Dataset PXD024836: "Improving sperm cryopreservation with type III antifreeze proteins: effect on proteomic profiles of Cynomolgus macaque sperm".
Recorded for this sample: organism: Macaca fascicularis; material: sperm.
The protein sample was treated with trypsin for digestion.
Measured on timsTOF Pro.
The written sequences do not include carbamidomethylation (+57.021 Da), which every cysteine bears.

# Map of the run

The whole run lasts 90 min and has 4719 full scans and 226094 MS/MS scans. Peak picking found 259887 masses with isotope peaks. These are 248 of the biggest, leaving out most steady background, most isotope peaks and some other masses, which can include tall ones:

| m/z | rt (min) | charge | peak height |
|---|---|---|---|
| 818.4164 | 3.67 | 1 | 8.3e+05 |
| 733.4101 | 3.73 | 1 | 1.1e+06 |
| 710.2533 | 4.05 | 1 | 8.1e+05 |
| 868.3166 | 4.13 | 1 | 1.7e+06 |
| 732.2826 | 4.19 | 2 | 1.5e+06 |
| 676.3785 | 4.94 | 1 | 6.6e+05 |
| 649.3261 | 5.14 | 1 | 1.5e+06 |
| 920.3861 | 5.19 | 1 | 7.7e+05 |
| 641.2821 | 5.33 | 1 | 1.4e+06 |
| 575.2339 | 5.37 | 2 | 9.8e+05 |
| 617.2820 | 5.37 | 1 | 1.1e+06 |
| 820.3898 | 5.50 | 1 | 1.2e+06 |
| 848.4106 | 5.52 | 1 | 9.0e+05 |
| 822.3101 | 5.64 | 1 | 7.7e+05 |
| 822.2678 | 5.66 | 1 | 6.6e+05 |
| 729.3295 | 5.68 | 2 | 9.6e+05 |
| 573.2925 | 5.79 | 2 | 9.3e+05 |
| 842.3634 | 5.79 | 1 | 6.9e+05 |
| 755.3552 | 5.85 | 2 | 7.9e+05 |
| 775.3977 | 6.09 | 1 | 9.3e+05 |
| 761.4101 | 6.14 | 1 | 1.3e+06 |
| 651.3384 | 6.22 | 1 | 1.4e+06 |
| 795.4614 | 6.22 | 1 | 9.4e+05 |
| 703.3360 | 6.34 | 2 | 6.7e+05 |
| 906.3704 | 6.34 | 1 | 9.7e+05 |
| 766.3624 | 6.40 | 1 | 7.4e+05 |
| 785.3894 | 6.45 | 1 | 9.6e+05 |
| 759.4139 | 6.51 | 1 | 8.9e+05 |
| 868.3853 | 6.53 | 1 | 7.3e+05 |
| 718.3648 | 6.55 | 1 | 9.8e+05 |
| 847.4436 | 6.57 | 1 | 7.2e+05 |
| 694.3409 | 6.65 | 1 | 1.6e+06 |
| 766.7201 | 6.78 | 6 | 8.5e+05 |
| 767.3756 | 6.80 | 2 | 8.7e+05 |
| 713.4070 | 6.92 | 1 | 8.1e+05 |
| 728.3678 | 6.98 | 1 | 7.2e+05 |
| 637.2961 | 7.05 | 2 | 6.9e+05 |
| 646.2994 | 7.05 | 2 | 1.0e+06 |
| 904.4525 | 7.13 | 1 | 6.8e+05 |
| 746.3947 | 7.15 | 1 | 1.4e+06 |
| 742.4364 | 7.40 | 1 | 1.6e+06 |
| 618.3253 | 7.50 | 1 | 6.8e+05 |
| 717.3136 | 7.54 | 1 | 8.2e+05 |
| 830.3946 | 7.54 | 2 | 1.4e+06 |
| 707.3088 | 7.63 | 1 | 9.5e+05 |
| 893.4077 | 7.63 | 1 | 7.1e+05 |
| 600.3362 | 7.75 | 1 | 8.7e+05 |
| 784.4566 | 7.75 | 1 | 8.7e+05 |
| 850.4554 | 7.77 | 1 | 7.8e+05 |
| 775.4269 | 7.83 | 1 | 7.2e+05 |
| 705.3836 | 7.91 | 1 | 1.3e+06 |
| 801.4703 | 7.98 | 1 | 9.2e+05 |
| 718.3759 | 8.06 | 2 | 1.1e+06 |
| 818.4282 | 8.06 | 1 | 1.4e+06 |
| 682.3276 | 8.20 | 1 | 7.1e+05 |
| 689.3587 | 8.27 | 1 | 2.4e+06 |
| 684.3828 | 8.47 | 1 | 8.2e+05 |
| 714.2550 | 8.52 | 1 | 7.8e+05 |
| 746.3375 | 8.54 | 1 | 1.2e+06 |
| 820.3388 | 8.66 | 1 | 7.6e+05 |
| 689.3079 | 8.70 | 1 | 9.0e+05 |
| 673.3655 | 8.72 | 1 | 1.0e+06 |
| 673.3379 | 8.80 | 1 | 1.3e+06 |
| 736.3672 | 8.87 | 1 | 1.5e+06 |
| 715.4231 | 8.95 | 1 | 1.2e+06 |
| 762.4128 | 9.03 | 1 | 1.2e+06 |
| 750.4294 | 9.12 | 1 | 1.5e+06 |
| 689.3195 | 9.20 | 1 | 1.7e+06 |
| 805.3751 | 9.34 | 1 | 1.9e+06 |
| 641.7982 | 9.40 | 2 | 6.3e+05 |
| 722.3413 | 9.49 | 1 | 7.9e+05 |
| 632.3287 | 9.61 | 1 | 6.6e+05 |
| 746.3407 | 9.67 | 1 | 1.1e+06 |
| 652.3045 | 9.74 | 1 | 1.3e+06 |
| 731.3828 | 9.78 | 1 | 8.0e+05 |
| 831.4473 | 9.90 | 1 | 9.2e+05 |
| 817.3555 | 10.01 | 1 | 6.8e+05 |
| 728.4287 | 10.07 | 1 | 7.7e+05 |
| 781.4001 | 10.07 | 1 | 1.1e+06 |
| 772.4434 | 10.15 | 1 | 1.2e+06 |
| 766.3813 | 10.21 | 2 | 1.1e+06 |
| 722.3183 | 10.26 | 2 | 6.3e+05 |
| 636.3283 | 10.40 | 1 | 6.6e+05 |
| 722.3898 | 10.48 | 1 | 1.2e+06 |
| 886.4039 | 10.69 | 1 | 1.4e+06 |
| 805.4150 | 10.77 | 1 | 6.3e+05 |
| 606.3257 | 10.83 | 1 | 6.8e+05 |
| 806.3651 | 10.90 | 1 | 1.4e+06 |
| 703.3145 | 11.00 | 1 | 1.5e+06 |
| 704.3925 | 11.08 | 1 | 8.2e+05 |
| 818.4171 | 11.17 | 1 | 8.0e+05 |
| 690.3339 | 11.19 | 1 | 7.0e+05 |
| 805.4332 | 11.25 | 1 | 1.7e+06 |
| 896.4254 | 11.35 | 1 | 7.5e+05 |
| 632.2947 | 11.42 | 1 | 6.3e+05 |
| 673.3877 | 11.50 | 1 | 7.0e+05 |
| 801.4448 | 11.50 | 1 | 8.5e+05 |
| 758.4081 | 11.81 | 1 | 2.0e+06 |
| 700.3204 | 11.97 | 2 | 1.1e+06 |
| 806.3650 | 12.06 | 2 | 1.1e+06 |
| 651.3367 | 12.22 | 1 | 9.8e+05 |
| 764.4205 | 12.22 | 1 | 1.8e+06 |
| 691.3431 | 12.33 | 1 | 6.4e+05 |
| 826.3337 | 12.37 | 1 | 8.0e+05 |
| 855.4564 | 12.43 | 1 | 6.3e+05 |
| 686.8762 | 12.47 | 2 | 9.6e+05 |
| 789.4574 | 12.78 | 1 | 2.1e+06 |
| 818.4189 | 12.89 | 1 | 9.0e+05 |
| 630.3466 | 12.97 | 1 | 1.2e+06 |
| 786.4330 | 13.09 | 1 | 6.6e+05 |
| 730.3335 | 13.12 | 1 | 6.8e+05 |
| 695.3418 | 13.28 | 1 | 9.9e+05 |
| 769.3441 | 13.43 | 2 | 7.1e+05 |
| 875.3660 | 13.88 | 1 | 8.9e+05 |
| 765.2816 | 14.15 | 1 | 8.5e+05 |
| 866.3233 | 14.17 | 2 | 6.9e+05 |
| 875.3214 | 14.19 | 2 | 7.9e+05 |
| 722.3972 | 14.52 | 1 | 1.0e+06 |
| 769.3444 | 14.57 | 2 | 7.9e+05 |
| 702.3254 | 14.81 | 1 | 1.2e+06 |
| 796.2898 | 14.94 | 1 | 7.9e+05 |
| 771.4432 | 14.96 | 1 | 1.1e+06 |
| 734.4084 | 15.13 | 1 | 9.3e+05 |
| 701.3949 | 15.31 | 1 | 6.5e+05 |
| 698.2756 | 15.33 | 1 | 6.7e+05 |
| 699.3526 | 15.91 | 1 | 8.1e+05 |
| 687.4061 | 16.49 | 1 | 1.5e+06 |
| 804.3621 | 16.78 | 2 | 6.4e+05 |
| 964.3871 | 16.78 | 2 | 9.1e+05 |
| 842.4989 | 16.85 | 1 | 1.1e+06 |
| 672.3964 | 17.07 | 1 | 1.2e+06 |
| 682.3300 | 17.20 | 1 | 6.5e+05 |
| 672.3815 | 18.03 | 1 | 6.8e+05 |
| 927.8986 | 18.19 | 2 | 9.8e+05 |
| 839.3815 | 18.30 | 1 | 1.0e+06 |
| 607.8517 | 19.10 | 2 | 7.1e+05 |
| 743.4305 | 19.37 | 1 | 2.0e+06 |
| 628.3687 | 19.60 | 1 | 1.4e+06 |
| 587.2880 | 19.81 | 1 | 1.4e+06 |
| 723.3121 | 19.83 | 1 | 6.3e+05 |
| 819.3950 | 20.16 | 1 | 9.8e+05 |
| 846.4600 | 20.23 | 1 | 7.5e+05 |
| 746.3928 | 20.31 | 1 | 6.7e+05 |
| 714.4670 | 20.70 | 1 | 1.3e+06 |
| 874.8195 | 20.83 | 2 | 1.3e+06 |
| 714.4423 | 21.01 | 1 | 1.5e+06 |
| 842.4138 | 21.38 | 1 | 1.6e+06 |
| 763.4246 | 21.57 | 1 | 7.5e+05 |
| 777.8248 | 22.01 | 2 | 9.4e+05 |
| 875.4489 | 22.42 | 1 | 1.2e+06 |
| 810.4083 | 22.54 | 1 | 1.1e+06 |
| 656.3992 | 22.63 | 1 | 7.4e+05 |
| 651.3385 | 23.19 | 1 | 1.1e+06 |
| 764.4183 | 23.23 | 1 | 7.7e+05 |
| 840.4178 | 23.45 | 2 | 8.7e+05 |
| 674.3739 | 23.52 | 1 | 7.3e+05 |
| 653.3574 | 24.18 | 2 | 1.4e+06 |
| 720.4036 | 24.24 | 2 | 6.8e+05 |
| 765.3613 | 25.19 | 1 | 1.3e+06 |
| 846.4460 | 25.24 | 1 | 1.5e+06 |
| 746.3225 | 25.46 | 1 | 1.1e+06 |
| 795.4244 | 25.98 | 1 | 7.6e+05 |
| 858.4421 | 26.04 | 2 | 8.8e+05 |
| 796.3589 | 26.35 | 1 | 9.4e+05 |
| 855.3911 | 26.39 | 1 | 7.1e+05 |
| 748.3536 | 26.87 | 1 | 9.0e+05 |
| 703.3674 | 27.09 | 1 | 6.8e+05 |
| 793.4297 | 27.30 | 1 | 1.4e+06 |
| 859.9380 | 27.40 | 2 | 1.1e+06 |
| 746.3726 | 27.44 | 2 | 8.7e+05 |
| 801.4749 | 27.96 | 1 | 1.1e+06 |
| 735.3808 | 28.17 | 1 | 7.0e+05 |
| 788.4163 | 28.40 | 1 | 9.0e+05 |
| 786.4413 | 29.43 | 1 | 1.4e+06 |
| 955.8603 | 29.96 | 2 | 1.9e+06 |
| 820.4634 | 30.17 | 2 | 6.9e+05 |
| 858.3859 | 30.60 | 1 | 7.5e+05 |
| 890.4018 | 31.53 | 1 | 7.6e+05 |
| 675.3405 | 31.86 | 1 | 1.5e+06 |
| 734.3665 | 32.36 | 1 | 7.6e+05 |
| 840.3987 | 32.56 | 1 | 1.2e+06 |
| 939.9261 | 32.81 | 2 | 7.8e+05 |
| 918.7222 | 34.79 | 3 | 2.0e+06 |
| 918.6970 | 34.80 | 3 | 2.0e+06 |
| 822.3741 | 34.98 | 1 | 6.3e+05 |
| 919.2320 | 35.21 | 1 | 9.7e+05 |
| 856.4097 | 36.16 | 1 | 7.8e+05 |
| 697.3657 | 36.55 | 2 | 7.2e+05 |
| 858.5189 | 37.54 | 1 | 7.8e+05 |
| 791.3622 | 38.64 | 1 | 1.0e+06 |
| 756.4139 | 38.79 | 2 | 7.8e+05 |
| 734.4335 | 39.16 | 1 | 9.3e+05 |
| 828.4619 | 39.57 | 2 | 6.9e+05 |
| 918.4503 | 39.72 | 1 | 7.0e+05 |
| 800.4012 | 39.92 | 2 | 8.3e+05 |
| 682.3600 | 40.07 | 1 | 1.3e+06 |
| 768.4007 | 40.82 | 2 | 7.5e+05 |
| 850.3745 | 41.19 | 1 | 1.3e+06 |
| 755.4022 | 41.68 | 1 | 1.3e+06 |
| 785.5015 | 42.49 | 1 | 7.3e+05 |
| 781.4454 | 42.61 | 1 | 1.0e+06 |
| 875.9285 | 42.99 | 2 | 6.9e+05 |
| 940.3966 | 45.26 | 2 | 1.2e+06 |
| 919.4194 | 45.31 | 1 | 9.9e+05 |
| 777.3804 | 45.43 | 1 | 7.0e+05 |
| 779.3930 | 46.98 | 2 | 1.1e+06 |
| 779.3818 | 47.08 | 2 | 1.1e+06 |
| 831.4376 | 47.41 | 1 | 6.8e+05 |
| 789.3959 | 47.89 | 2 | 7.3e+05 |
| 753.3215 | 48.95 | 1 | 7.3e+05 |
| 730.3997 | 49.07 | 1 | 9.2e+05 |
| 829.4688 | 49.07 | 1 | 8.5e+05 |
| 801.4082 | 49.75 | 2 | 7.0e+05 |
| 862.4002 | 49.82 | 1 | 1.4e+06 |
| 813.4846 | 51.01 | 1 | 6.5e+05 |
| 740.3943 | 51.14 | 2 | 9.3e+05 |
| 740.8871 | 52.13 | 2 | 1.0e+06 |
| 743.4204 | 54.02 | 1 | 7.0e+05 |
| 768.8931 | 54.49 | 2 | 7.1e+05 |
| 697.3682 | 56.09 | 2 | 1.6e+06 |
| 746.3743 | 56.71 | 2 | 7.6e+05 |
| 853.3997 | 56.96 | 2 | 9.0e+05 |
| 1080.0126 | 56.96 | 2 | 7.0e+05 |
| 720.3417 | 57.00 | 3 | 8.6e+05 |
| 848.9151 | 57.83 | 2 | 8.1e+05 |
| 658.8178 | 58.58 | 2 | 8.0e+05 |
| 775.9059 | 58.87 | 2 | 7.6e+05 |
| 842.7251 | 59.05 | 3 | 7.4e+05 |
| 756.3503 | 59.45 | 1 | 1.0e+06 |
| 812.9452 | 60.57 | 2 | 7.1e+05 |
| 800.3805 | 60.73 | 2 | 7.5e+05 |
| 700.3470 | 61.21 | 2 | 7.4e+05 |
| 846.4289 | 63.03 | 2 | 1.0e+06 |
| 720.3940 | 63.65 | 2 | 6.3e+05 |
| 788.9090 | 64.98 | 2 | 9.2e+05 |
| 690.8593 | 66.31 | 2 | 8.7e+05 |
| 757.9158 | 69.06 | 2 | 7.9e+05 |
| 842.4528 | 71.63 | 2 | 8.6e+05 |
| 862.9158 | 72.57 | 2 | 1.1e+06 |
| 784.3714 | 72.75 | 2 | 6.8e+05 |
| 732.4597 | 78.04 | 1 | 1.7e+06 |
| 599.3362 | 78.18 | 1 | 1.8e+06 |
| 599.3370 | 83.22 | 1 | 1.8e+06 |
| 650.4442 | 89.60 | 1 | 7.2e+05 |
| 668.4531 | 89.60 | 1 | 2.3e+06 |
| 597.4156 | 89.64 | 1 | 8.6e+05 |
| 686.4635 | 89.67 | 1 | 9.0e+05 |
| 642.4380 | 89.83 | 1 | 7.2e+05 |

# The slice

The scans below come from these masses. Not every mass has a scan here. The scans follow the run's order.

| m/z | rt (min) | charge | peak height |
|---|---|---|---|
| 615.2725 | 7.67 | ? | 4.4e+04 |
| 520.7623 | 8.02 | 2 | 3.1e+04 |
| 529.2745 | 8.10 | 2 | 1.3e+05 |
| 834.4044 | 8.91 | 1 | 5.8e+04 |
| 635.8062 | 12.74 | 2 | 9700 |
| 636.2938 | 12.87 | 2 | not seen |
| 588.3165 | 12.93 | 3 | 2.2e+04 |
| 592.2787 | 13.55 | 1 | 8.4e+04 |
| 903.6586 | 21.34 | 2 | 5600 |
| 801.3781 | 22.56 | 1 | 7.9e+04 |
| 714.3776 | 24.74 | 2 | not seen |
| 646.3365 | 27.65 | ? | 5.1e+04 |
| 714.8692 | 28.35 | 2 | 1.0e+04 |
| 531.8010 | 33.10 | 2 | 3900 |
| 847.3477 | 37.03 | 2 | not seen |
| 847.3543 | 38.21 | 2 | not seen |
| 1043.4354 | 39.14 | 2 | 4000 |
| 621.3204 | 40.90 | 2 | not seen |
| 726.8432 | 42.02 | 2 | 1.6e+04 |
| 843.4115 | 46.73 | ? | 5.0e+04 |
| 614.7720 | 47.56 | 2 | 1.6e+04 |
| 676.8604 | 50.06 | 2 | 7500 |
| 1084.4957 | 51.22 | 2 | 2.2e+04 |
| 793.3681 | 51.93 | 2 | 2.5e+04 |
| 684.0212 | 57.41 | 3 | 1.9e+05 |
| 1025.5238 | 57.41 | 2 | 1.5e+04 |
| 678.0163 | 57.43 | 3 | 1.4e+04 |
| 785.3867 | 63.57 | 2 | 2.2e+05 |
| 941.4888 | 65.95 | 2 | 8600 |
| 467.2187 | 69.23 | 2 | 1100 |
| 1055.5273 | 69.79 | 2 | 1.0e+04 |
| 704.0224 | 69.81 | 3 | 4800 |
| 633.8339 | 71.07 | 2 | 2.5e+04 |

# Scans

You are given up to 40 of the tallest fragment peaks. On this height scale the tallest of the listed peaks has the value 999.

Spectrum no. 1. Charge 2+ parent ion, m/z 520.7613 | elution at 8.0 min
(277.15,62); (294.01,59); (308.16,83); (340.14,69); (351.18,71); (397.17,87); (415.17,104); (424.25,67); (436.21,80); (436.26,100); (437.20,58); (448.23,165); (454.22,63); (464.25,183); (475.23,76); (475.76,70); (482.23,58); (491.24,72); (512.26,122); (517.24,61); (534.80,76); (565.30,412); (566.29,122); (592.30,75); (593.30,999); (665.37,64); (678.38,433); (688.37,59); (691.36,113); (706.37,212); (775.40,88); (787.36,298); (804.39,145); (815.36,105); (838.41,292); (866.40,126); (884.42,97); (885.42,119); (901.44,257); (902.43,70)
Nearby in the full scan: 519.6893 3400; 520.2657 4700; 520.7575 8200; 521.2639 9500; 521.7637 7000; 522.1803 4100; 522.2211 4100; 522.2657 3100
Hits: unidentified

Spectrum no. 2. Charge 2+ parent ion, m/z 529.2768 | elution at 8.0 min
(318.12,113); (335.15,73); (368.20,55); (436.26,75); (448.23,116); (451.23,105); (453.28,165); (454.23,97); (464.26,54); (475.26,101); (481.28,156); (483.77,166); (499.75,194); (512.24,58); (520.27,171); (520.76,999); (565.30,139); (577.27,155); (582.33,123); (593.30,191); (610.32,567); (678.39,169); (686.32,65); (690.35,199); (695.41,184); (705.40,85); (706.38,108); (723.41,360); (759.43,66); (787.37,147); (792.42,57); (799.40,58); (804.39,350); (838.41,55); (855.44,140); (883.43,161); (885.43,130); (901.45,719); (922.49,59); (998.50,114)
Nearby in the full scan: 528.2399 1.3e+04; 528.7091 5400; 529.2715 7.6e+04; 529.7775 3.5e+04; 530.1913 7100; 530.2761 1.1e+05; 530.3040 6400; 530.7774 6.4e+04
Hits:
* RPNIELCR	99%
Peak assignments: 318.12 = y2-NH3 | 335.15 = y2 | 368.20 = b3 | 448.23 = y3 | 451.23 = y7^2 | 453.28 = a4 | 454.23 = int PNIE | 464.26 = b4-NH3 | 481.28 = b4 | 520.27 = prec-H2O^2 | 520.76 = prec-NH3^2 | 577.27 = y4 | 582.33 = a5 | 593.30 = b5-NH3 | 610.32 = b5 | 690.35 = y5 | 695.41 = a6 | 705.40 = b6-H2O | 706.38 = b6-NH3 | 723.41 = b6 | 787.37 = y6-NH3 | 804.39 = y6 | 855.44 = a7 | 883.43 = b7 | 901.45 = y7
Probably co-isolated: HYGGLTGLNK (2+), giving 686.32 = b7 | 759.43 = y8 | 799.40 = b8 | 922.49 = y9

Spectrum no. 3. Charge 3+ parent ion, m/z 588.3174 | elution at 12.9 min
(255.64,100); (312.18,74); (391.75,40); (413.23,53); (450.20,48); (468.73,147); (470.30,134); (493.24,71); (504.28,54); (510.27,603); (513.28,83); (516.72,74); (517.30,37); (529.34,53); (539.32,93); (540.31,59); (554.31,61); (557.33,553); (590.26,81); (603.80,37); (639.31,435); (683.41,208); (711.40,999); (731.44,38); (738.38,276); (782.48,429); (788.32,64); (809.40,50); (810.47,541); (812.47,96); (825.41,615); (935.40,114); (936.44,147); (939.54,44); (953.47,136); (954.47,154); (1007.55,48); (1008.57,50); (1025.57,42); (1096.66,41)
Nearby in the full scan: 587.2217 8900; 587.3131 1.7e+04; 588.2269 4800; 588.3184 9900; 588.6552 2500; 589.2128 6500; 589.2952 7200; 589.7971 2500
Hits:
* RVTISPGVQSVEPTHR	99%
Peak assignments: 255.64 = y4^2 | 312.18 = y2 | 413.23 = y3 | 468.73 = y8-NH3^2 | 470.30 = b4 | 493.24 = y4-NH3 | 504.28 = b10-H2O^2 | 510.27 = y4 | 513.28 = b10^2 | 539.32 = b5-H2O | 540.31 = b5-NH3 | 554.31 = b11-NH3^2 | 557.33 = b5 | 603.80 = y11^2 | 639.31 = y5 | 683.41 = a7 | 711.40 = b7 | 738.38 = y6 | 782.48 = a8 | 810.47 = b8 | 825.41 = y7 | 936.44 = y8-NH3 | 953.47 = y8 | 954.47 = y8+i | 1007.55 = b10-H2O | 1025.57 = b10

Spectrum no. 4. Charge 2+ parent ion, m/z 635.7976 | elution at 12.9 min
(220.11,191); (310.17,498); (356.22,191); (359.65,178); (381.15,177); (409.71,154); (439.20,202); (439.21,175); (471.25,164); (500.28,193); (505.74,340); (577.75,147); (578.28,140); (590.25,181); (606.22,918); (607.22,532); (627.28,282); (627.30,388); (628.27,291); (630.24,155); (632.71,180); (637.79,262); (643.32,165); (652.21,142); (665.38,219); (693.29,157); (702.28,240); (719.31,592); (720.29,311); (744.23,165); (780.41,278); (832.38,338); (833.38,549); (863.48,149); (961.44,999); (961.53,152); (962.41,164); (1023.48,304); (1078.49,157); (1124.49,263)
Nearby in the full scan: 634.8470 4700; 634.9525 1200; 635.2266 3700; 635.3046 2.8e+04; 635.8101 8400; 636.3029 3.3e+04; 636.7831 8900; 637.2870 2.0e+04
Hits:
* QHNE[-18.0106]DILEYK	45%
Peak assignments: 310.17 = y2 | 356.22 = int ILE | 439.21 = y3 | 606.22 = b5 | 627.30 = prec-NH3^2 | 665.38 = y5 | 702.28 = b6-NH3 | 719.31 = b6 | 780.41 = y6 | 832.38 = b7 | 961.44 = b8 | 1124.49 = b9

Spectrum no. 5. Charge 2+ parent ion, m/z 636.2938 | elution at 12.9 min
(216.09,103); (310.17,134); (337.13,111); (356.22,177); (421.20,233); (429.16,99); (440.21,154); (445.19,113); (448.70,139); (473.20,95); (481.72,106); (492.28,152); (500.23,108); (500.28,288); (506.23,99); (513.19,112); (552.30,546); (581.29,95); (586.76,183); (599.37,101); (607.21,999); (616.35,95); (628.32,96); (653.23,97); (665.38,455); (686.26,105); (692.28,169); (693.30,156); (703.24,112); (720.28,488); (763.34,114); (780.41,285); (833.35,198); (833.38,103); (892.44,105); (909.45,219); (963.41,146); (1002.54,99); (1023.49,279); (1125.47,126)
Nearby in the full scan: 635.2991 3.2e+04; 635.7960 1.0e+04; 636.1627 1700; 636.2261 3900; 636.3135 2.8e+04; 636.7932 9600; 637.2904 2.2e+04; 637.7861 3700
Hits:
* [-17.0265]-QHNEDILEYK	99%
Peak assignments: 310.17 = y2 | 421.20 = y3-H2O | 473.20 = b8-NH3^2 | 481.72 = b8^2 | 552.30 = y4 | 607.21 = b5 | 665.38 = y5 | 720.28 = b6 | 780.41 = y6 | 833.38 = b7 | 892.44 = y7-NH3 | 909.45 = y7 | 1023.49 = y8 | 1125.47 = b9

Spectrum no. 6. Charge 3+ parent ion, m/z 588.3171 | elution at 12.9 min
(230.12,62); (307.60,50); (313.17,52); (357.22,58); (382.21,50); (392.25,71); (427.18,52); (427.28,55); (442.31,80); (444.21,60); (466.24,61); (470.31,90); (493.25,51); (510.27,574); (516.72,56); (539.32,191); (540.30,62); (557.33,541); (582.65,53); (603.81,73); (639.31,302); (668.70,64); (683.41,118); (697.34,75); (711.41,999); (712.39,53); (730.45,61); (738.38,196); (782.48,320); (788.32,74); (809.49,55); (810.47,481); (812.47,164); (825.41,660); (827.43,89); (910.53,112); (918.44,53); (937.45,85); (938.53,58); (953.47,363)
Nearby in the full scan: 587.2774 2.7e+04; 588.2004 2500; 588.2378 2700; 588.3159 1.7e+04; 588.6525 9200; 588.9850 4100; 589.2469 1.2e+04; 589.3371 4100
The same precursor as scan 3 and at about the same time. The peaks in common include scan 3's b7, b8, y4, y5, y6, y7, y8 and y11^2.
Hits:
* RVTISPGVQSVEPTHR	99%
Peak assignments: 357.22 = b3 | 382.21 = int PGVQ | 442.31 = a4 | 444.21 = int QSVE | 470.31 = b4 | 493.25 = y4-NH3 | 510.27 = y4 | 539.32 = b5-H2O | 557.33 = b5 | 603.81 = y11^2 | 639.31 = y5 | 683.41 = a7 | 711.41 = b7 | 738.38 = y6 | 782.48 = a8 | 810.47 = b8 | 825.41 = y7 | 910.53 = a9 | 938.53 = b9 | 953.47 = y8

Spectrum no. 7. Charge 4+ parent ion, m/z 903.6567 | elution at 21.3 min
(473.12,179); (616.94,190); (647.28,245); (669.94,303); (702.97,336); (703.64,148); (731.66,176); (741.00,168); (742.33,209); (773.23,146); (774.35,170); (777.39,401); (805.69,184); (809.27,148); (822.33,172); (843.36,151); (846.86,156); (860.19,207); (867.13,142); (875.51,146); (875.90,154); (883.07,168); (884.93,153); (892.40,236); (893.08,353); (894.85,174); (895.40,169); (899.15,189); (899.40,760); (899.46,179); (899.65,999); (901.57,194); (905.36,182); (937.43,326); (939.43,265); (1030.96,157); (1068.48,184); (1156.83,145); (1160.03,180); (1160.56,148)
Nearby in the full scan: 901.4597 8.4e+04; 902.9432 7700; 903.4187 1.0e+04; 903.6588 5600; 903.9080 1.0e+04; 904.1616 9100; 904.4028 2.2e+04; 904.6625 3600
Hits: no reliable match

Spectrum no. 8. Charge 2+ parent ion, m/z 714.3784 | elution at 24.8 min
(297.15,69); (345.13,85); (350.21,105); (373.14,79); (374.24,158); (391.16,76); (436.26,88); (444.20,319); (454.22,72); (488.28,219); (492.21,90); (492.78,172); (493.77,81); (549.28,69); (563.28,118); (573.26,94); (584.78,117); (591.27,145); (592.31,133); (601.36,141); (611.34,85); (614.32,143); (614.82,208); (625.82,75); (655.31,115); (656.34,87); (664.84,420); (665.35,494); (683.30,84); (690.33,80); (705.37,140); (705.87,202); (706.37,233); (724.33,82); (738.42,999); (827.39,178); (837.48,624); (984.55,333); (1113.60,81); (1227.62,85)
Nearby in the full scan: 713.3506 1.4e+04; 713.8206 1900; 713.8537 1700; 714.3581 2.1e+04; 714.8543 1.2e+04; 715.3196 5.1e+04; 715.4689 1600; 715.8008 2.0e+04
Hits:
* VTNEFVHINNLK	99%
Peak assignments: 297.15 = b3-H2O | 345.13 = int TNE | 350.21 = int VHI | 374.24 = y3 | 391.16 = int NEF | 444.20 = b4 | 488.28 = y4 | 492.21 = int TNEF | 492.78 = y8^2 | 563.28 = a5 | 573.26 = b5-H2O | 584.78 = b10^2 | 591.27 = b5 | 601.36 = y5 | 614.32 = y10^2 | 614.82 = y10^2+i | 664.84 = y11^2 | 665.35 = y11^2+i | 690.33 = b6 | 705.37 = prec-H2O^2 | 705.87 = prec-NH3^2 | 706.37 = prec-NH3^2+i | 738.42 = y6 | 827.39 = b7 | 837.48 = y7 | 984.55 = y8 | 1113.60 = y9 | 1227.62 = y10

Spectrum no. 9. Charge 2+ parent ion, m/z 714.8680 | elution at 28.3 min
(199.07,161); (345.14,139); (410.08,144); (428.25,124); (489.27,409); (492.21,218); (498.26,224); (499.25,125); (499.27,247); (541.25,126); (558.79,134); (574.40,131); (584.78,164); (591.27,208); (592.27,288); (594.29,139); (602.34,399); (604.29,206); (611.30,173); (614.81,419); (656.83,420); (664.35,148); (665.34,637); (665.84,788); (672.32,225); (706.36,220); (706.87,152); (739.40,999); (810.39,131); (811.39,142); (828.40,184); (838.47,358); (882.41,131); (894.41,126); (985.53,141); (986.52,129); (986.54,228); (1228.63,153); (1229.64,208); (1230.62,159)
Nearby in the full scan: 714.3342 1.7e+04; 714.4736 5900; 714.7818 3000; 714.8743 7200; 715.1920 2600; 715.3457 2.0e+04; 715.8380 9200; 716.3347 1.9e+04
Against scan 8, the neutral mass is about 0.98 Da heavier. Shared peaks include scan 8's b5. Shifted by that mass: that scan's y4 to 489.27, y5 to 602.34, y6 to 739.40, y7 to 838.47, y8 to 985.53.
Hits:
* VTNEFVHIN[+0.9840]NLK	60%
* VTNEFVHINN[+0.9840]LK	25%
Too few site-determining ions to place the modification firmly.
Peak assignments for the first candidate: 489.27 = y4 | 492.21 = int TNEF | 591.27 = b5 | 602.34 = y5 | 614.81 = y10^2 | 665.34 = y11^2 | 665.84 = y11^2+i | 672.32 = b6-H2O | 706.36 = prec-NH3^2 | 739.40 = y6 | 838.47 = y7 | 985.53 = y8 | 1228.63 = y10 | 1229.64 = y10+i

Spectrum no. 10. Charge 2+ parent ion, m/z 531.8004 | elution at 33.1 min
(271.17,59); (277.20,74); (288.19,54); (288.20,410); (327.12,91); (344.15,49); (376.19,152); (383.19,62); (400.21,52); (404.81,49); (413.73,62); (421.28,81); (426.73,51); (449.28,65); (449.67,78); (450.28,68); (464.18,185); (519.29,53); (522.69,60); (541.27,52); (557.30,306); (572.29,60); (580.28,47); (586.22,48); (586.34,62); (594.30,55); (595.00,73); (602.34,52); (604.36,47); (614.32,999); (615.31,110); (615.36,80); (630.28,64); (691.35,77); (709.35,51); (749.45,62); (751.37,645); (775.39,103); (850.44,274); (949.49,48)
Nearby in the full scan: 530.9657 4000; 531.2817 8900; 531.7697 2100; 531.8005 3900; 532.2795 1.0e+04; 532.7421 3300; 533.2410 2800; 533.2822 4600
Hits:
* LVVHGPGDLR	99%
Peak assignments: 271.17 = y2-NH3 | 288.20 = y2 | 327.12 = int GPGD | 376.19 = y7^2 | 449.28 = b4 | 557.30 = y5 | 614.32 = y6 | 751.37 = y7 | 775.39 = b8 | 850.44 = y8

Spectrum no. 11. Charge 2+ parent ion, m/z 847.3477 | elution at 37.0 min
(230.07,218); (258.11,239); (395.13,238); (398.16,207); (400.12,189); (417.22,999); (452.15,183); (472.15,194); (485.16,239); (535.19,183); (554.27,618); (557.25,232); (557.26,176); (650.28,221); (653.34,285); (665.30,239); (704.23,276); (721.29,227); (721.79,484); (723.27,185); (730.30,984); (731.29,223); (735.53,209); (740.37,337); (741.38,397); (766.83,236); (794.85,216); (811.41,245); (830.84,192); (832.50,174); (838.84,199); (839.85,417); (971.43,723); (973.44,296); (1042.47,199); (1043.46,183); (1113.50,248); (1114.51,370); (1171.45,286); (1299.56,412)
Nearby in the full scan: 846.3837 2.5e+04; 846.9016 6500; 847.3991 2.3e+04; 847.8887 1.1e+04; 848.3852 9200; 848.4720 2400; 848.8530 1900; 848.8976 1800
Hits:
* YACGEAACASVHGANR	99%
Peak assignments: 395.13 = b3 | 417.22 = y4 | 452.15 = b4 | 554.27 = y5 | 557.26 = y11^2 | 653.34 = y6 | 721.29 = y14-H2O^2 | 721.79 = y14-NH3^2 | 723.27 = b7 | 730.30 = y14^2 | 740.37 = y7 | 811.41 = y8 | 838.84 = prec-NH3^2 | 971.43 = y9 | 1042.47 = y10 | 1113.50 = y11 | 1299.56 = y13

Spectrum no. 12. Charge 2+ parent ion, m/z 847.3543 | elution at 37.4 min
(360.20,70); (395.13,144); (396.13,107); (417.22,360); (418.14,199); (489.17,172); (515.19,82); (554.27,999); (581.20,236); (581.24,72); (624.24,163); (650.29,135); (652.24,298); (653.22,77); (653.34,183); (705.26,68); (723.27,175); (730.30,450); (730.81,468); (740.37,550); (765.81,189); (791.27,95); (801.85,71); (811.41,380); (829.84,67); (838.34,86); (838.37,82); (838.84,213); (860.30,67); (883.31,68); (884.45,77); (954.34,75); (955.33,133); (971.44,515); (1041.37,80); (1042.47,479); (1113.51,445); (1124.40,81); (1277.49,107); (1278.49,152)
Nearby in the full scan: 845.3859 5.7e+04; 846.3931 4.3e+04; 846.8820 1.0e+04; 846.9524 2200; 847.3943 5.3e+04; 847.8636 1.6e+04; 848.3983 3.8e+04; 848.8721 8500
Same precursor as scan 11 and at about the same time. Shared peaks include scan 11's y5, y6, y7, y8, y9, y10, y11 and y14^2.
Hits:
* YACGEAACASVHGANR	99%
Peak assignments: 360.20 = y3 | 395.13 = b3 | 417.22 = y4 | 418.14 = int ACGE | 554.27 = y5 | 581.20 = b5 | 624.24 = a6 | 650.29 = y13^2 | 652.24 = b6 | 653.34 = y6 | 705.26 = b7-H2O | 723.27 = b7 | 730.30 = y14^2 | 730.81 = y14^2+i | 740.37 = y7 | 765.81 = y15^2 | 811.41 = y8 | 838.34 = prec-H2O^2 | 838.84 = prec-NH3^2 | 883.31 = b8 | 954.34 = b9 | 971.44 = y9 | 1041.37 = b10 | 1042.47 = y10 | 1113.51 = y11 | 1277.49 = b12 | 1278.49 = b12+i

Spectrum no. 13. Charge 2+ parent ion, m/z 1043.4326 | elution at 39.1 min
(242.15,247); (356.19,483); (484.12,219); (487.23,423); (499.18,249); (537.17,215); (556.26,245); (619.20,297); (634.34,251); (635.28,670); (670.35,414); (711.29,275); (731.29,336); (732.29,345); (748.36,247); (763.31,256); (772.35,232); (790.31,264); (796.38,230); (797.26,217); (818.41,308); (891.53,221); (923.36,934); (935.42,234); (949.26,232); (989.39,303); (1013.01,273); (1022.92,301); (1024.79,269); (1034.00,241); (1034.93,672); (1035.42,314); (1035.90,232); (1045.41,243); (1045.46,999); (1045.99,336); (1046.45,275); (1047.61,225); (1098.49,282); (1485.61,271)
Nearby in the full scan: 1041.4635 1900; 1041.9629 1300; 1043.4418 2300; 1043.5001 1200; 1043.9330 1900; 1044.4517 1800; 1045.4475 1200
Hits:
* LQNMDEEEYDALTEEEK	90%
Peak assignments: 242.15 = b2 | 356.19 = b3 | 487.23 = b4 | 537.17 = int EEYD | 635.28 = y5 | 731.29 = b6 | 748.36 = y6

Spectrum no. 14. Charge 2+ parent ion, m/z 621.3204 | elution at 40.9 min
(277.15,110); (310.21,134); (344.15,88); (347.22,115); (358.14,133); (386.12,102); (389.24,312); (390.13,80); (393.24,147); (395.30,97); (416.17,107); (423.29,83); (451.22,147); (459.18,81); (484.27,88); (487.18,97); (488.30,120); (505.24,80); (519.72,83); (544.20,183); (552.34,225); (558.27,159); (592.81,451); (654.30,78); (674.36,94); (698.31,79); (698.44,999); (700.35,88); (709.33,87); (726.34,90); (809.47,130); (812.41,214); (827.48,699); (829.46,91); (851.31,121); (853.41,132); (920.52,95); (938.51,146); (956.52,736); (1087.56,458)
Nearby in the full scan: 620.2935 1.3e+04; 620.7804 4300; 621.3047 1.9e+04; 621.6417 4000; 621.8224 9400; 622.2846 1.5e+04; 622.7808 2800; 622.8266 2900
Hits:
* GPMEEPLVIEK	99%
Peak assignments: 310.21 = int PLV | 358.14 = int PME | 389.24 = y3 | 390.13 = int MEE | 423.29 = int PLVI | 487.18 = int PMEE | 488.30 = y4 | 544.20 = b5 | 592.81 = y10^2 | 698.44 = y6 | 809.47 = y7-H2O | 827.48 = y7 | 853.41 = b8 | 938.51 = y8-H2O | 956.52 = y8 | 1087.56 = y9

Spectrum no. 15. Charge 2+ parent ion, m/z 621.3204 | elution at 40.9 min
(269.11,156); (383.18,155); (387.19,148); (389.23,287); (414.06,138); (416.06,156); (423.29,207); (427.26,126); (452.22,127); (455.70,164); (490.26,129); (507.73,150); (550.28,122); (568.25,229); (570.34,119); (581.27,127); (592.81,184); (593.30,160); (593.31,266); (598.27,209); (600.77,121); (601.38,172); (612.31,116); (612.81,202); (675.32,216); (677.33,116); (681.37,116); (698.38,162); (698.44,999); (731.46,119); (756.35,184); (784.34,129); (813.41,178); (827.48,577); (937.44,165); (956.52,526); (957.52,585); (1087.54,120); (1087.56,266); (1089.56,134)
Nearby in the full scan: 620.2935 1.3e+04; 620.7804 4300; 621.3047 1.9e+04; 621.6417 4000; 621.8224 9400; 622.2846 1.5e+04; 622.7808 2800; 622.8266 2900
The same precursor as scan 14 and at about the same time. Shared peaks include that scan's y3, y6, y7, y8, y9 and y10^2.
Hits:
* GPMEEPLVIEK	99%
Peak assignments: 389.23 = y3 | 423.29 = int PLVI | 592.81 = y10^2 | 601.38 = y5 | 612.31 = prec-H2O^2 | 612.81 = prec-NH3^2 | 698.44 = y6 | 827.48 = y7 | 956.52 = y8 | 957.52 = y8+i | 1087.56 = y9

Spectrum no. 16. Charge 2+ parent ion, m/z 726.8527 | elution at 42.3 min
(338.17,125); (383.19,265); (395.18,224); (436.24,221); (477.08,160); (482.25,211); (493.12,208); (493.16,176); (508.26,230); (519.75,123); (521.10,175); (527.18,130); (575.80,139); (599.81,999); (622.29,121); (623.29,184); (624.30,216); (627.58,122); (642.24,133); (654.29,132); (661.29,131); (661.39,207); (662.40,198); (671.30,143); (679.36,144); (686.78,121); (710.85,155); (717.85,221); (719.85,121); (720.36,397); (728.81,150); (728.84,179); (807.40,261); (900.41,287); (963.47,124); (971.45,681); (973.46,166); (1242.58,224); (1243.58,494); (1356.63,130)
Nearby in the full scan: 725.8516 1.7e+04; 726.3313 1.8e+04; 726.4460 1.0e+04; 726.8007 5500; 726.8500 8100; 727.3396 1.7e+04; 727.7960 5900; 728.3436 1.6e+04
Hits:
* PIGDVATQYFADR	90%
Peak assignments: 383.19 = b4 | 671.30 = y5 | 717.85 = prec-H2O^2 | 900.41 = y7 | 971.45 = y8

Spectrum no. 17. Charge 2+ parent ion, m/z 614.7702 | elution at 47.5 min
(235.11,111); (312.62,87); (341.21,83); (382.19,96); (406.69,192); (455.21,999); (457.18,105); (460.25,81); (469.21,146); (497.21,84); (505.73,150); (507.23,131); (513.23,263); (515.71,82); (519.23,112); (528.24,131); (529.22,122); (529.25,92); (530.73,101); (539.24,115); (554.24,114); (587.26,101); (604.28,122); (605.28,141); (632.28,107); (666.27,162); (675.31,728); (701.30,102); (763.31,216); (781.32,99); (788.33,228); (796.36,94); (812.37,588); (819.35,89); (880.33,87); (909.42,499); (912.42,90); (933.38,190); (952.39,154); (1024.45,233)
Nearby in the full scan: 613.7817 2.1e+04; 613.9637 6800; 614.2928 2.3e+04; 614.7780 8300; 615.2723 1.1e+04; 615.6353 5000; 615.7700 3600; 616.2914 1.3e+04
Hits:
* GFDPHFSYMK	99%
Peak assignments: 406.69 = y6^2 | 455.21 = y7^2 | 469.21 = int PHFS | 497.21 = int FDPH | 528.24 = y4 | 554.24 = b5 | 632.28 = int PHFSY | 675.31 = y5 | 701.30 = b6 | 763.31 = int PHFSYM | 788.33 = b7 | 812.37 = y6 | 909.42 = y7 | 933.38 = b8-H2O | 1024.45 = y8

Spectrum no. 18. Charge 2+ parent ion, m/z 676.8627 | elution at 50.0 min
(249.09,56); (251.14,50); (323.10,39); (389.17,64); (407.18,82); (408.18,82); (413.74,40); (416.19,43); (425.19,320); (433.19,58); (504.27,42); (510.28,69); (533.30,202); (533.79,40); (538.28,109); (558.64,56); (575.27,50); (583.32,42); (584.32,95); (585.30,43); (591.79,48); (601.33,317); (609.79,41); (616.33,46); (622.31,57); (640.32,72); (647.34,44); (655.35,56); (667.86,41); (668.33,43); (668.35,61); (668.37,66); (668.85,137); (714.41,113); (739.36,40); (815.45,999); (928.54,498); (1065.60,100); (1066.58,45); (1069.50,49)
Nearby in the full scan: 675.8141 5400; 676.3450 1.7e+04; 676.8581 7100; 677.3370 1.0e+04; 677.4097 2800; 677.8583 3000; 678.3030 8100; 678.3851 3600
Hits:
* WTHITIPESLR	99%
Peak assignments: 407.18 = b3-H2O | 425.19 = b3 | 504.27 = y4 | 510.28 = a4 | 533.30 = y9^2 | 538.28 = b4 | 601.33 = y5 | 667.86 = prec-H2O^2 | 668.35 = prec-NH3^2 | 714.41 = y6 | 815.45 = y7 | 928.54 = y8 | 1065.60 = y9

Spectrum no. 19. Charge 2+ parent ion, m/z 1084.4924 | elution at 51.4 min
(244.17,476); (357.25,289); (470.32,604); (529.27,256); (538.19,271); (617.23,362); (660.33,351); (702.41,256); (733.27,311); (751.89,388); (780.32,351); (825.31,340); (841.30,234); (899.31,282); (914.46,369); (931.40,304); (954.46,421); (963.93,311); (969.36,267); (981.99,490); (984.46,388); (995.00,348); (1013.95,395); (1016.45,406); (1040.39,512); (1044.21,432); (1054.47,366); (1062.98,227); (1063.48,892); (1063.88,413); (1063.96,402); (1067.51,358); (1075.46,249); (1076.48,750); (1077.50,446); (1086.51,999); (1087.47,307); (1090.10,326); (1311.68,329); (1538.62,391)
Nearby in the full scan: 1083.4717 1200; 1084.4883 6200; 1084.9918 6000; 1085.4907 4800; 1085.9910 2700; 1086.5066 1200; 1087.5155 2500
Hits:
* AAFTECCQAADK[+43.0058]AACLLPK	35%
Peak assignments: 244.17 = y2 | 357.25 = y3 | 470.32 = y4 | 931.40 = y16-NH3^2 | 1311.68 = y12-NH3 | 1538.62 = b14

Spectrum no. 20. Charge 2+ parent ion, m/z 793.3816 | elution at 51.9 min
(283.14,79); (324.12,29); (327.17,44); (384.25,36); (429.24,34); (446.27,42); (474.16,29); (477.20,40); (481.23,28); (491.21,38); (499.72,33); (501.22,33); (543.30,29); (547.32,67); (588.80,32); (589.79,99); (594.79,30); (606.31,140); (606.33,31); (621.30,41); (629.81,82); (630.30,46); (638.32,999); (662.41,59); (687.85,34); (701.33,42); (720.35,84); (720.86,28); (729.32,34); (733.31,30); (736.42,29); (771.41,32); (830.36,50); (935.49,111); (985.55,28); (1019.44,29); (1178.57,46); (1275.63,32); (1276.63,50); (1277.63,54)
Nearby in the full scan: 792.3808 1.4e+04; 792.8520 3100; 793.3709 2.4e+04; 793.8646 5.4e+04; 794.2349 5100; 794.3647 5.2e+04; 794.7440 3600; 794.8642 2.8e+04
Hits:
* FYPQDM[+15.9949]QLTWLK	90%
Peak assignments: 283.14 = a2 | 429.24 = y3-NH3 | 446.27 = y3 | 547.32 = y4 | 589.79 = y9^2 | 629.81 = y10-NH3^2 | 638.32 = y10^2 | 729.32 = int PQDM[+15.9949]QL | 935.49 = y7 | 1178.57 = y9 | 1275.63 = y10

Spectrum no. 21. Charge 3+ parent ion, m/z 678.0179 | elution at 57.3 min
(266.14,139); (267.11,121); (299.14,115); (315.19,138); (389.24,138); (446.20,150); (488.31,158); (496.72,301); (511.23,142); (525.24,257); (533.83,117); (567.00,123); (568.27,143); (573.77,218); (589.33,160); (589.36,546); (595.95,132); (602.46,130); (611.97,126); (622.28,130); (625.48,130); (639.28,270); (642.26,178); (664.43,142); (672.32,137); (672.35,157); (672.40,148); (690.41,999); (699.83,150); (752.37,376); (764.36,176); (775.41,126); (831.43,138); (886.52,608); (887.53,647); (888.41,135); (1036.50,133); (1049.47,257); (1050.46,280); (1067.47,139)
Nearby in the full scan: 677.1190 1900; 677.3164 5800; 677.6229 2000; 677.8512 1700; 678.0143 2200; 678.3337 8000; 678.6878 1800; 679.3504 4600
Hits:
* CDLHLLE[-18.0106]EGPPVTTVLTR	45%
* CDLHLLEE[-18.0106]GPPVTTVLTR	45%
Too few site-determining ions to place the modification firmly.
Peak assignments for the first candidate: 389.24 = y3 | 488.31 = y4 | 496.72 = b8^2 | 525.24 = b9^2 | 573.77 = b10^2 | 589.36 = y5 | 622.28 = b11^2 | 639.28 = b5 | 672.35 = prec-NH3^3 | 672.40 = y6-H2O | 690.41 = y6 | 752.37 = b6 | 886.52 = y8 | 887.53 = y8+i | 1049.47 = b9

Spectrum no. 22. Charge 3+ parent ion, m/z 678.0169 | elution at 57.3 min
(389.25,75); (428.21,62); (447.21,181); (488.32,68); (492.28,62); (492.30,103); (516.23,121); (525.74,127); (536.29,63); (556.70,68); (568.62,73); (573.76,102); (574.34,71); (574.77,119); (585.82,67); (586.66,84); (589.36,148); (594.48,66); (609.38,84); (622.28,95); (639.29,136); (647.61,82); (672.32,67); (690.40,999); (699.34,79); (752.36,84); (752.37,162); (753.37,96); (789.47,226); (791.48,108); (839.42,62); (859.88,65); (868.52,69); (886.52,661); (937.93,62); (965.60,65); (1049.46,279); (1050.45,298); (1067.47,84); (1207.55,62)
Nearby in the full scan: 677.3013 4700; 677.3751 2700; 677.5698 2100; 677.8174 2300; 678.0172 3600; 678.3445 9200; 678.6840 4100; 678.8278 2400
Hits:
* CDLHLLEE[-18.0106]GPPVTTVLTR	45%
* CDLHLLE[-18.0106]EGPPVTTVLTR	45%
Too few site-determining ions to place the modification firmly.
Peak assignments for the first candidate: 389.25 = y3 | 488.32 = y4 | 492.30 = y9^2 | 516.23 = b9-H2O^2 | 573.76 = b10^2 | 589.36 = y5 | 622.28 = b11^2 | 639.29 = b5 | 690.40 = y6 | 752.37 = b6 | 789.47 = y7 | 868.52 = y8-H2O | 886.52 = y8 | 1049.46 = b9 | 1050.45 = b9+i

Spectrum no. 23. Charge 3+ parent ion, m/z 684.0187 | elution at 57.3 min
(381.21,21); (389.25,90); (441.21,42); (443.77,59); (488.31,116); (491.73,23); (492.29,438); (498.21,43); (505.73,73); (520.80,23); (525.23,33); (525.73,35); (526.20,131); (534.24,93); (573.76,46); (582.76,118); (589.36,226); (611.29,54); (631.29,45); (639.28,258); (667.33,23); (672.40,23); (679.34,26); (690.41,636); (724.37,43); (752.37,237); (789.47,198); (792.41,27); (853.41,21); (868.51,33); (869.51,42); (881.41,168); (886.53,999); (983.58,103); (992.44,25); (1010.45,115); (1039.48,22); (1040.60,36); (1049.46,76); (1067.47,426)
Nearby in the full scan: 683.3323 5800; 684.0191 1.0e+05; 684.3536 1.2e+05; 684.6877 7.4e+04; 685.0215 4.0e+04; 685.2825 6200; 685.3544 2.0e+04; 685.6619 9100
Hits:
* CDLHLLEEGPPVTTVLTR	99%
Peak assignments: 389.25 = y3 | 441.21 = b7^2 | 443.77 = y8^2 | 488.31 = y4 | 492.29 = y9^2 | 498.21 = a4 | 505.73 = b8^2 | 520.80 = y10^2 | 525.23 = b9-H2O^2 | 525.73 = b9-H2O^2+i | 526.20 = b4 | 534.24 = b9^2 | 573.76 = b10-H2O^2 | 582.76 = b10^2 | 589.36 = y5 | 611.29 = a5 | 631.29 = b11^2 | 639.28 = b5 | 672.40 = y6-H2O | 690.41 = y6 | 724.37 = a6 | 752.37 = b6 | 789.47 = y7 | 853.41 = a7 | 868.51 = y8-H2O | 869.51 = y8-NH3 | 881.41 = b7 | 886.53 = y8 | 983.58 = y9 | 992.44 = b8-H2O | 1010.45 = b8 | 1039.48 = a9 | 1040.60 = y10 | 1049.46 = b9-H2O | 1067.47 = b9

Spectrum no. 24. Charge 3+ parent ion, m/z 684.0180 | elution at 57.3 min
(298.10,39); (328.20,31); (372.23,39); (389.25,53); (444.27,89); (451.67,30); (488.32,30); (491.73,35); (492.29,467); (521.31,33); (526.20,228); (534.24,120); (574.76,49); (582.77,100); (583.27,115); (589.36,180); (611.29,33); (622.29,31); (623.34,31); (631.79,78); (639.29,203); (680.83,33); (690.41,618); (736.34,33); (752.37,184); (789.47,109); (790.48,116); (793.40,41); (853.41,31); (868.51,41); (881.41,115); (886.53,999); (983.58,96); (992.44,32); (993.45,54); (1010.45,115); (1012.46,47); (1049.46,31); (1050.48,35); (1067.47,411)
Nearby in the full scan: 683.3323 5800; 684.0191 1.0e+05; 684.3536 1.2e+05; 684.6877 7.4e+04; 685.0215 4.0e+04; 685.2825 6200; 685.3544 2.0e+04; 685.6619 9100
Same precursor as scan 23 and at about the same time. Recurring here: that scan's y3, y4, y5, y6, y7, y8, y9 and y9^2.
Hits:
* CDLHLLEEGPPVTTVLTR	99%
Peak assignments: 389.25 = y3 | 488.32 = y4 | 492.29 = y9^2 | 526.20 = b4 | 534.24 = b9^2 | 582.77 = b10^2 | 583.27 = b10^2+i | 589.36 = y5 | 611.29 = a5 | 622.29 = b11-H2O^2 | 639.29 = b5 | 680.83 = b12^2 | 690.41 = y6 | 752.37 = b6 | 789.47 = y7 | 853.41 = a7 | 868.51 = y8-H2O | 881.41 = b7 | 886.53 = y8 | 983.58 = y9 | 992.44 = b8-H2O | 1010.45 = b8 | 1049.46 = b9-H2O | 1067.47 = b9

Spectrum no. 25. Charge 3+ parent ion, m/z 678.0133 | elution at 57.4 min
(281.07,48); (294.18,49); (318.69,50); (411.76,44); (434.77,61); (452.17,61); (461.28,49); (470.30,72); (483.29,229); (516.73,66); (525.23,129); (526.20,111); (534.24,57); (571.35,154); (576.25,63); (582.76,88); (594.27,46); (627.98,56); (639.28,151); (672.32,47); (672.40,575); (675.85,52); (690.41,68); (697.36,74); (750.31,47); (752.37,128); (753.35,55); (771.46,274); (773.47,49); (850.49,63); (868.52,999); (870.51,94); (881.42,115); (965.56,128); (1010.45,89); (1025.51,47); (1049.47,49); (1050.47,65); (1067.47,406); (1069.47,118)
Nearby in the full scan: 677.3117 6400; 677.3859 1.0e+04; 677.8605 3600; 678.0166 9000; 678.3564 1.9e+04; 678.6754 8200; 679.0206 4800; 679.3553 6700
Compared with scan 24, this peptide measures about 18.01 Da lighter. The peaks in common include scan 24's b4, b5, b6, b7, b8, b9, b9^2 and b10^2. Moved by the same mass: that scan's y4 to 470.30, y5 to 571.35, y6 to 672.40, y7 to 771.46, y8 to 868.52.
Hits:
* CDLHLLEEGPPVTTVLT[-18.0106]R	75%
* CDLHLLEEGPPVTT[-18.0106]VLTR	5%
Too few site-determining ions to place the modification firmly.
Peak assignments for the first candidate: 470.30 = y4 | 483.29 = y9^2 | 525.23 = b9-H2O^2 | 526.20 = b4 | 534.24 = b9^2 | 571.35 = y5 | 582.76 = b10^2 | 639.28 = b5 | 672.40 = y6 | 752.37 = b6 | 771.46 = y7 | 850.49 = y8-H2O | 868.52 = y8 | 881.42 = b7 | 965.56 = y9 | 1010.45 = b8 | 1049.47 = b9-H2O | 1067.47 = b9

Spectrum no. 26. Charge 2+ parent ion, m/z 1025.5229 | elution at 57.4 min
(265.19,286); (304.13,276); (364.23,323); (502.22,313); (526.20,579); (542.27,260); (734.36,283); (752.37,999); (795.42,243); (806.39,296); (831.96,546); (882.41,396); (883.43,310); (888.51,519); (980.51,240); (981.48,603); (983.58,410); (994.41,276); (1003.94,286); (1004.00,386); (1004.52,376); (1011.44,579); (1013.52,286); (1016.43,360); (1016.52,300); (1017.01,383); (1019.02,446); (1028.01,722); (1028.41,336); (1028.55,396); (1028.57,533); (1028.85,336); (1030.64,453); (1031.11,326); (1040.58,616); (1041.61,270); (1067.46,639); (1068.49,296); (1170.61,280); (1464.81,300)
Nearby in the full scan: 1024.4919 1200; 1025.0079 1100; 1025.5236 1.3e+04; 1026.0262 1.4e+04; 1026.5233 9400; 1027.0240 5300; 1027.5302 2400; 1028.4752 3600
Same neutral mass as scan 24, in a different charge state and at about the same time. Shared peaks include that scan's b6, b9 and y9.
Hits:
* CDLHLLEEGPPVTTVLTR	60%
Peak assignments: 734.36 = b6-H2O | 752.37 = b6 | 983.58 = y9 | 1016.52 = prec-H2O^2 | 1017.01 = prec-NH3^2 | 1067.46 = b9

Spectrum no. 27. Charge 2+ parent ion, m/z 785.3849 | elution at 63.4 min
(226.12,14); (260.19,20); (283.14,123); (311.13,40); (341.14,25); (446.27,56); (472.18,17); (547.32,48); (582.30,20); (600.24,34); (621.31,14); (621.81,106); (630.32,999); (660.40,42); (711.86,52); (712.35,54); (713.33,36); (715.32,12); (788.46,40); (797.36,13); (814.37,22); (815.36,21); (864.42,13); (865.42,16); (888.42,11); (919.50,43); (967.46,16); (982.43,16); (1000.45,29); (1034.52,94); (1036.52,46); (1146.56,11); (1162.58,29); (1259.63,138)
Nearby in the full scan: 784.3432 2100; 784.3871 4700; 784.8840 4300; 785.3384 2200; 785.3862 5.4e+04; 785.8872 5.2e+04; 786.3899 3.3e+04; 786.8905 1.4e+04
Against scan 20, the neutral mass is about 15.99 Da lighter. Shared peaks include that scan's y3 and y4. Shifted by that mass, divided by the ion's charge: scan 20's y7 to 919.50, y9 to 1162.58, y10 to 1259.63, y10^2 to 630.32.
Hits:
* FYPQDMQLTWLK	99%
Peak assignments: 226.12 = int PQ | 260.19 = y2 | 283.14 = a2 | 311.13 = b2 | 341.14 = int PQD | 446.27 = y3 | 547.32 = y4 | 600.24 = int PQDMQ | 621.31 = y10-H2O^2 | 621.81 = y10-NH3^2 | 630.32 = y10^2 | 660.40 = y5 | 711.86 = y11^2 | 712.35 = y11^2+i | 788.46 = y6 | 919.50 = y7 | 1034.52 = y8 | 1162.58 = y9 | 1259.63 = y10

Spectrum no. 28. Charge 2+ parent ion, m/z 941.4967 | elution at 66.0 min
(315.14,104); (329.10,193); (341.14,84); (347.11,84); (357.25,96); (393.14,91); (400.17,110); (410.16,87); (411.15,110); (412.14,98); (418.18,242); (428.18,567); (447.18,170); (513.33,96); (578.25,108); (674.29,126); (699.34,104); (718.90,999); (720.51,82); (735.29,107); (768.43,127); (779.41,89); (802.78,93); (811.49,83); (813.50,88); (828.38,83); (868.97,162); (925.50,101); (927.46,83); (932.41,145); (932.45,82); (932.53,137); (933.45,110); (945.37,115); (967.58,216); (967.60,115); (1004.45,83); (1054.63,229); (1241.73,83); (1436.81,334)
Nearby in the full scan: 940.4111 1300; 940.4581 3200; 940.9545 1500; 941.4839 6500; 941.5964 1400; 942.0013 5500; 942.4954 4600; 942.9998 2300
Hits:
* GDSSVPVWSGVNIAGVPLK	90%
Peak assignments: 329.10 = b4-H2O | 347.11 = b4 | 357.25 = y3 | 428.18 = b5-H2O | 513.33 = y5 | 718.90 = y14^2 | 768.43 = y15^2 | 811.49 = y8 | 828.38 = b8 | 967.60 = y10 | 1054.63 = y11 | 1436.81 = y14

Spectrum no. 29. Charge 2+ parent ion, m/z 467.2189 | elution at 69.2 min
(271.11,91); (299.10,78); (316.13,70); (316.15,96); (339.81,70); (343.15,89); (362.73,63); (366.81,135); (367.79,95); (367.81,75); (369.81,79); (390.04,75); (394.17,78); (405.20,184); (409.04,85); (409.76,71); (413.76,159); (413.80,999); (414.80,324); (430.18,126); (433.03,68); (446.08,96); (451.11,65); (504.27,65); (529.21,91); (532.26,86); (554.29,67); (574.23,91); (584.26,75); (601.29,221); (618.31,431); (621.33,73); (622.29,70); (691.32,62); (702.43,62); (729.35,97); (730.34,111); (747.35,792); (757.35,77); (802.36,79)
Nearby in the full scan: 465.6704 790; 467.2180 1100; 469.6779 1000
Hits:
* WENVTER	98%
Peak assignments: 316.13 = b2 | 405.20 = y3 | 504.27 = y4 | 601.29 = y5-NH3 | 618.31 = y5 | 729.35 = y6-H2O | 730.34 = y6-NH3 | 747.35 = y6

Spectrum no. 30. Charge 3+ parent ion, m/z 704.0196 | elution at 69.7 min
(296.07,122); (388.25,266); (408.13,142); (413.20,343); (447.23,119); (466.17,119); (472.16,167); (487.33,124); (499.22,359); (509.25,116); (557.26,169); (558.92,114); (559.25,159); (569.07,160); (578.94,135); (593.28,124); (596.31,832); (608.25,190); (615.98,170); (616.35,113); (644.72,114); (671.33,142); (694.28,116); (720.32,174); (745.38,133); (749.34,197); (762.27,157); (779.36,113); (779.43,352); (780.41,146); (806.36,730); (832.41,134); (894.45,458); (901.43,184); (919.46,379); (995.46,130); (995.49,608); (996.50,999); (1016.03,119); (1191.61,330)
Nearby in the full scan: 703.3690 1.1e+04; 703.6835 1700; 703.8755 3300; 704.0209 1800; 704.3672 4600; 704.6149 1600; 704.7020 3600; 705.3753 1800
Hits:
* SSGEQLFGLPVTDYEVLQK	99%
Peak assignments: 388.25 = y3 | 413.20 = int PVTD | 472.16 = b5-NH3 | 487.33 = y4 | 596.31 = y10^2 | 616.35 = y5 | 749.34 = b7 | 779.43 = y6 | 806.36 = b8 | 894.45 = y7 | 901.43 = b9-H2O | 919.46 = b9 | 995.49 = y8 | 1191.61 = y10

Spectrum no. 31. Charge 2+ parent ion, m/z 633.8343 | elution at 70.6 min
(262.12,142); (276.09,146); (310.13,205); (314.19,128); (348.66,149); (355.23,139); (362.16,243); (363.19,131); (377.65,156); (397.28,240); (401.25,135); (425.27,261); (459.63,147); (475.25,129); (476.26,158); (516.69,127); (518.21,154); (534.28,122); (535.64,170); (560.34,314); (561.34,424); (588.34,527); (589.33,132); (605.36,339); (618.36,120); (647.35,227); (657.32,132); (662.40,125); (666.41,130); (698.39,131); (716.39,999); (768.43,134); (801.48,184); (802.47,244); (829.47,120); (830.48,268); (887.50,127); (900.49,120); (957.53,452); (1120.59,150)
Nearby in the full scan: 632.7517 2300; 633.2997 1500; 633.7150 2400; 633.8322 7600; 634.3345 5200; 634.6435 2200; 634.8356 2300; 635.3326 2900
Hits:
* YPTILQLAGYQ	95%
Peak assignments: 310.13 = y2 | 355.23 = int ILQ | 362.16 = b3 | 425.27 = int PTIL | 475.25 = b4 | 560.34 = a5 | 588.34 = b5 | 666.41 = int PTILQL | 698.39 = b6-H2O | 716.39 = b6 | 801.48 = a7 | 829.47 = b7 | 900.49 = b8 | 957.53 = b9 | 1120.59 = b10

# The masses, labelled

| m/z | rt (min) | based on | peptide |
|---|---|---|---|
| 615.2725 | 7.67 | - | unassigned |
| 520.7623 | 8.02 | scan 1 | unassigned |
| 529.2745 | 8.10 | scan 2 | RPNIELCR |
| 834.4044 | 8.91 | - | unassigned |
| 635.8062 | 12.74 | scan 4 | QHNE[-18.0106]DILEYK (only a guess) |
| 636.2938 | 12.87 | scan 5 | [-17.0265]-QHNEDILEYK |
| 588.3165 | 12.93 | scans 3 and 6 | RVTISPGVQSVEPTHR |
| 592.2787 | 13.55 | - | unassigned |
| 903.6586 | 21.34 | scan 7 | unassigned |
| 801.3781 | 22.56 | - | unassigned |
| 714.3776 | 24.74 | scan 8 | VTNEFVHINNLK |
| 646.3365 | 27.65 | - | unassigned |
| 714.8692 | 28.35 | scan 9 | VTNEFVHIN[+0.9840]NLK (site uncertain) |
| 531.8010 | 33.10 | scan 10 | LVVHGPGDLR |
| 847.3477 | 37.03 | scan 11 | YACGEAACASVHGANR |
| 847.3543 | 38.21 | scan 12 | YACGEAACASVHGANR |
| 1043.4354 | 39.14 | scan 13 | LQNMDEEEYDALTEEEK |
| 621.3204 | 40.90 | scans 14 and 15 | GPMEEPLVIEK |
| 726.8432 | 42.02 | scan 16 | PIGDVATQYFADR |
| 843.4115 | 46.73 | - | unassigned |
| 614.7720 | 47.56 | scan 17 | GFDPHFSYMK |
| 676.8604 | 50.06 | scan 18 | WTHITIPESLR |
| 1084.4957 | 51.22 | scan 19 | AAFTECCQAADK[+43.0058]AACLLPK (only a guess) |
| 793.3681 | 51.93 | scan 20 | FYPQDM[+15.9949]QLTWLK |
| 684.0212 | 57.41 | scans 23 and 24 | CDLHLLEEGPPVTTVLTR |
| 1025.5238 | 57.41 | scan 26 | CDLHLLEEGPPVTTVLTR (uncertain) |
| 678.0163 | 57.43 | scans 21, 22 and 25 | CDLHLLEEGPPVTTVLT[-18.0106]R (site uncertain) |
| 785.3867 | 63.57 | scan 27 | FYPQDMQLTWLK |
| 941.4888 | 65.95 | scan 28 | GDSSVPVWSGVNIAGVPLK |
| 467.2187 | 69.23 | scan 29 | WENVTER |
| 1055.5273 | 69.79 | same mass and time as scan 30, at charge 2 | SSGEQLFGLPVTDYEVLQK |
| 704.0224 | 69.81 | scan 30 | SSGEQLFGLPVTDYEVLQK |
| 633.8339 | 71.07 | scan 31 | YPTILQLAGYQ |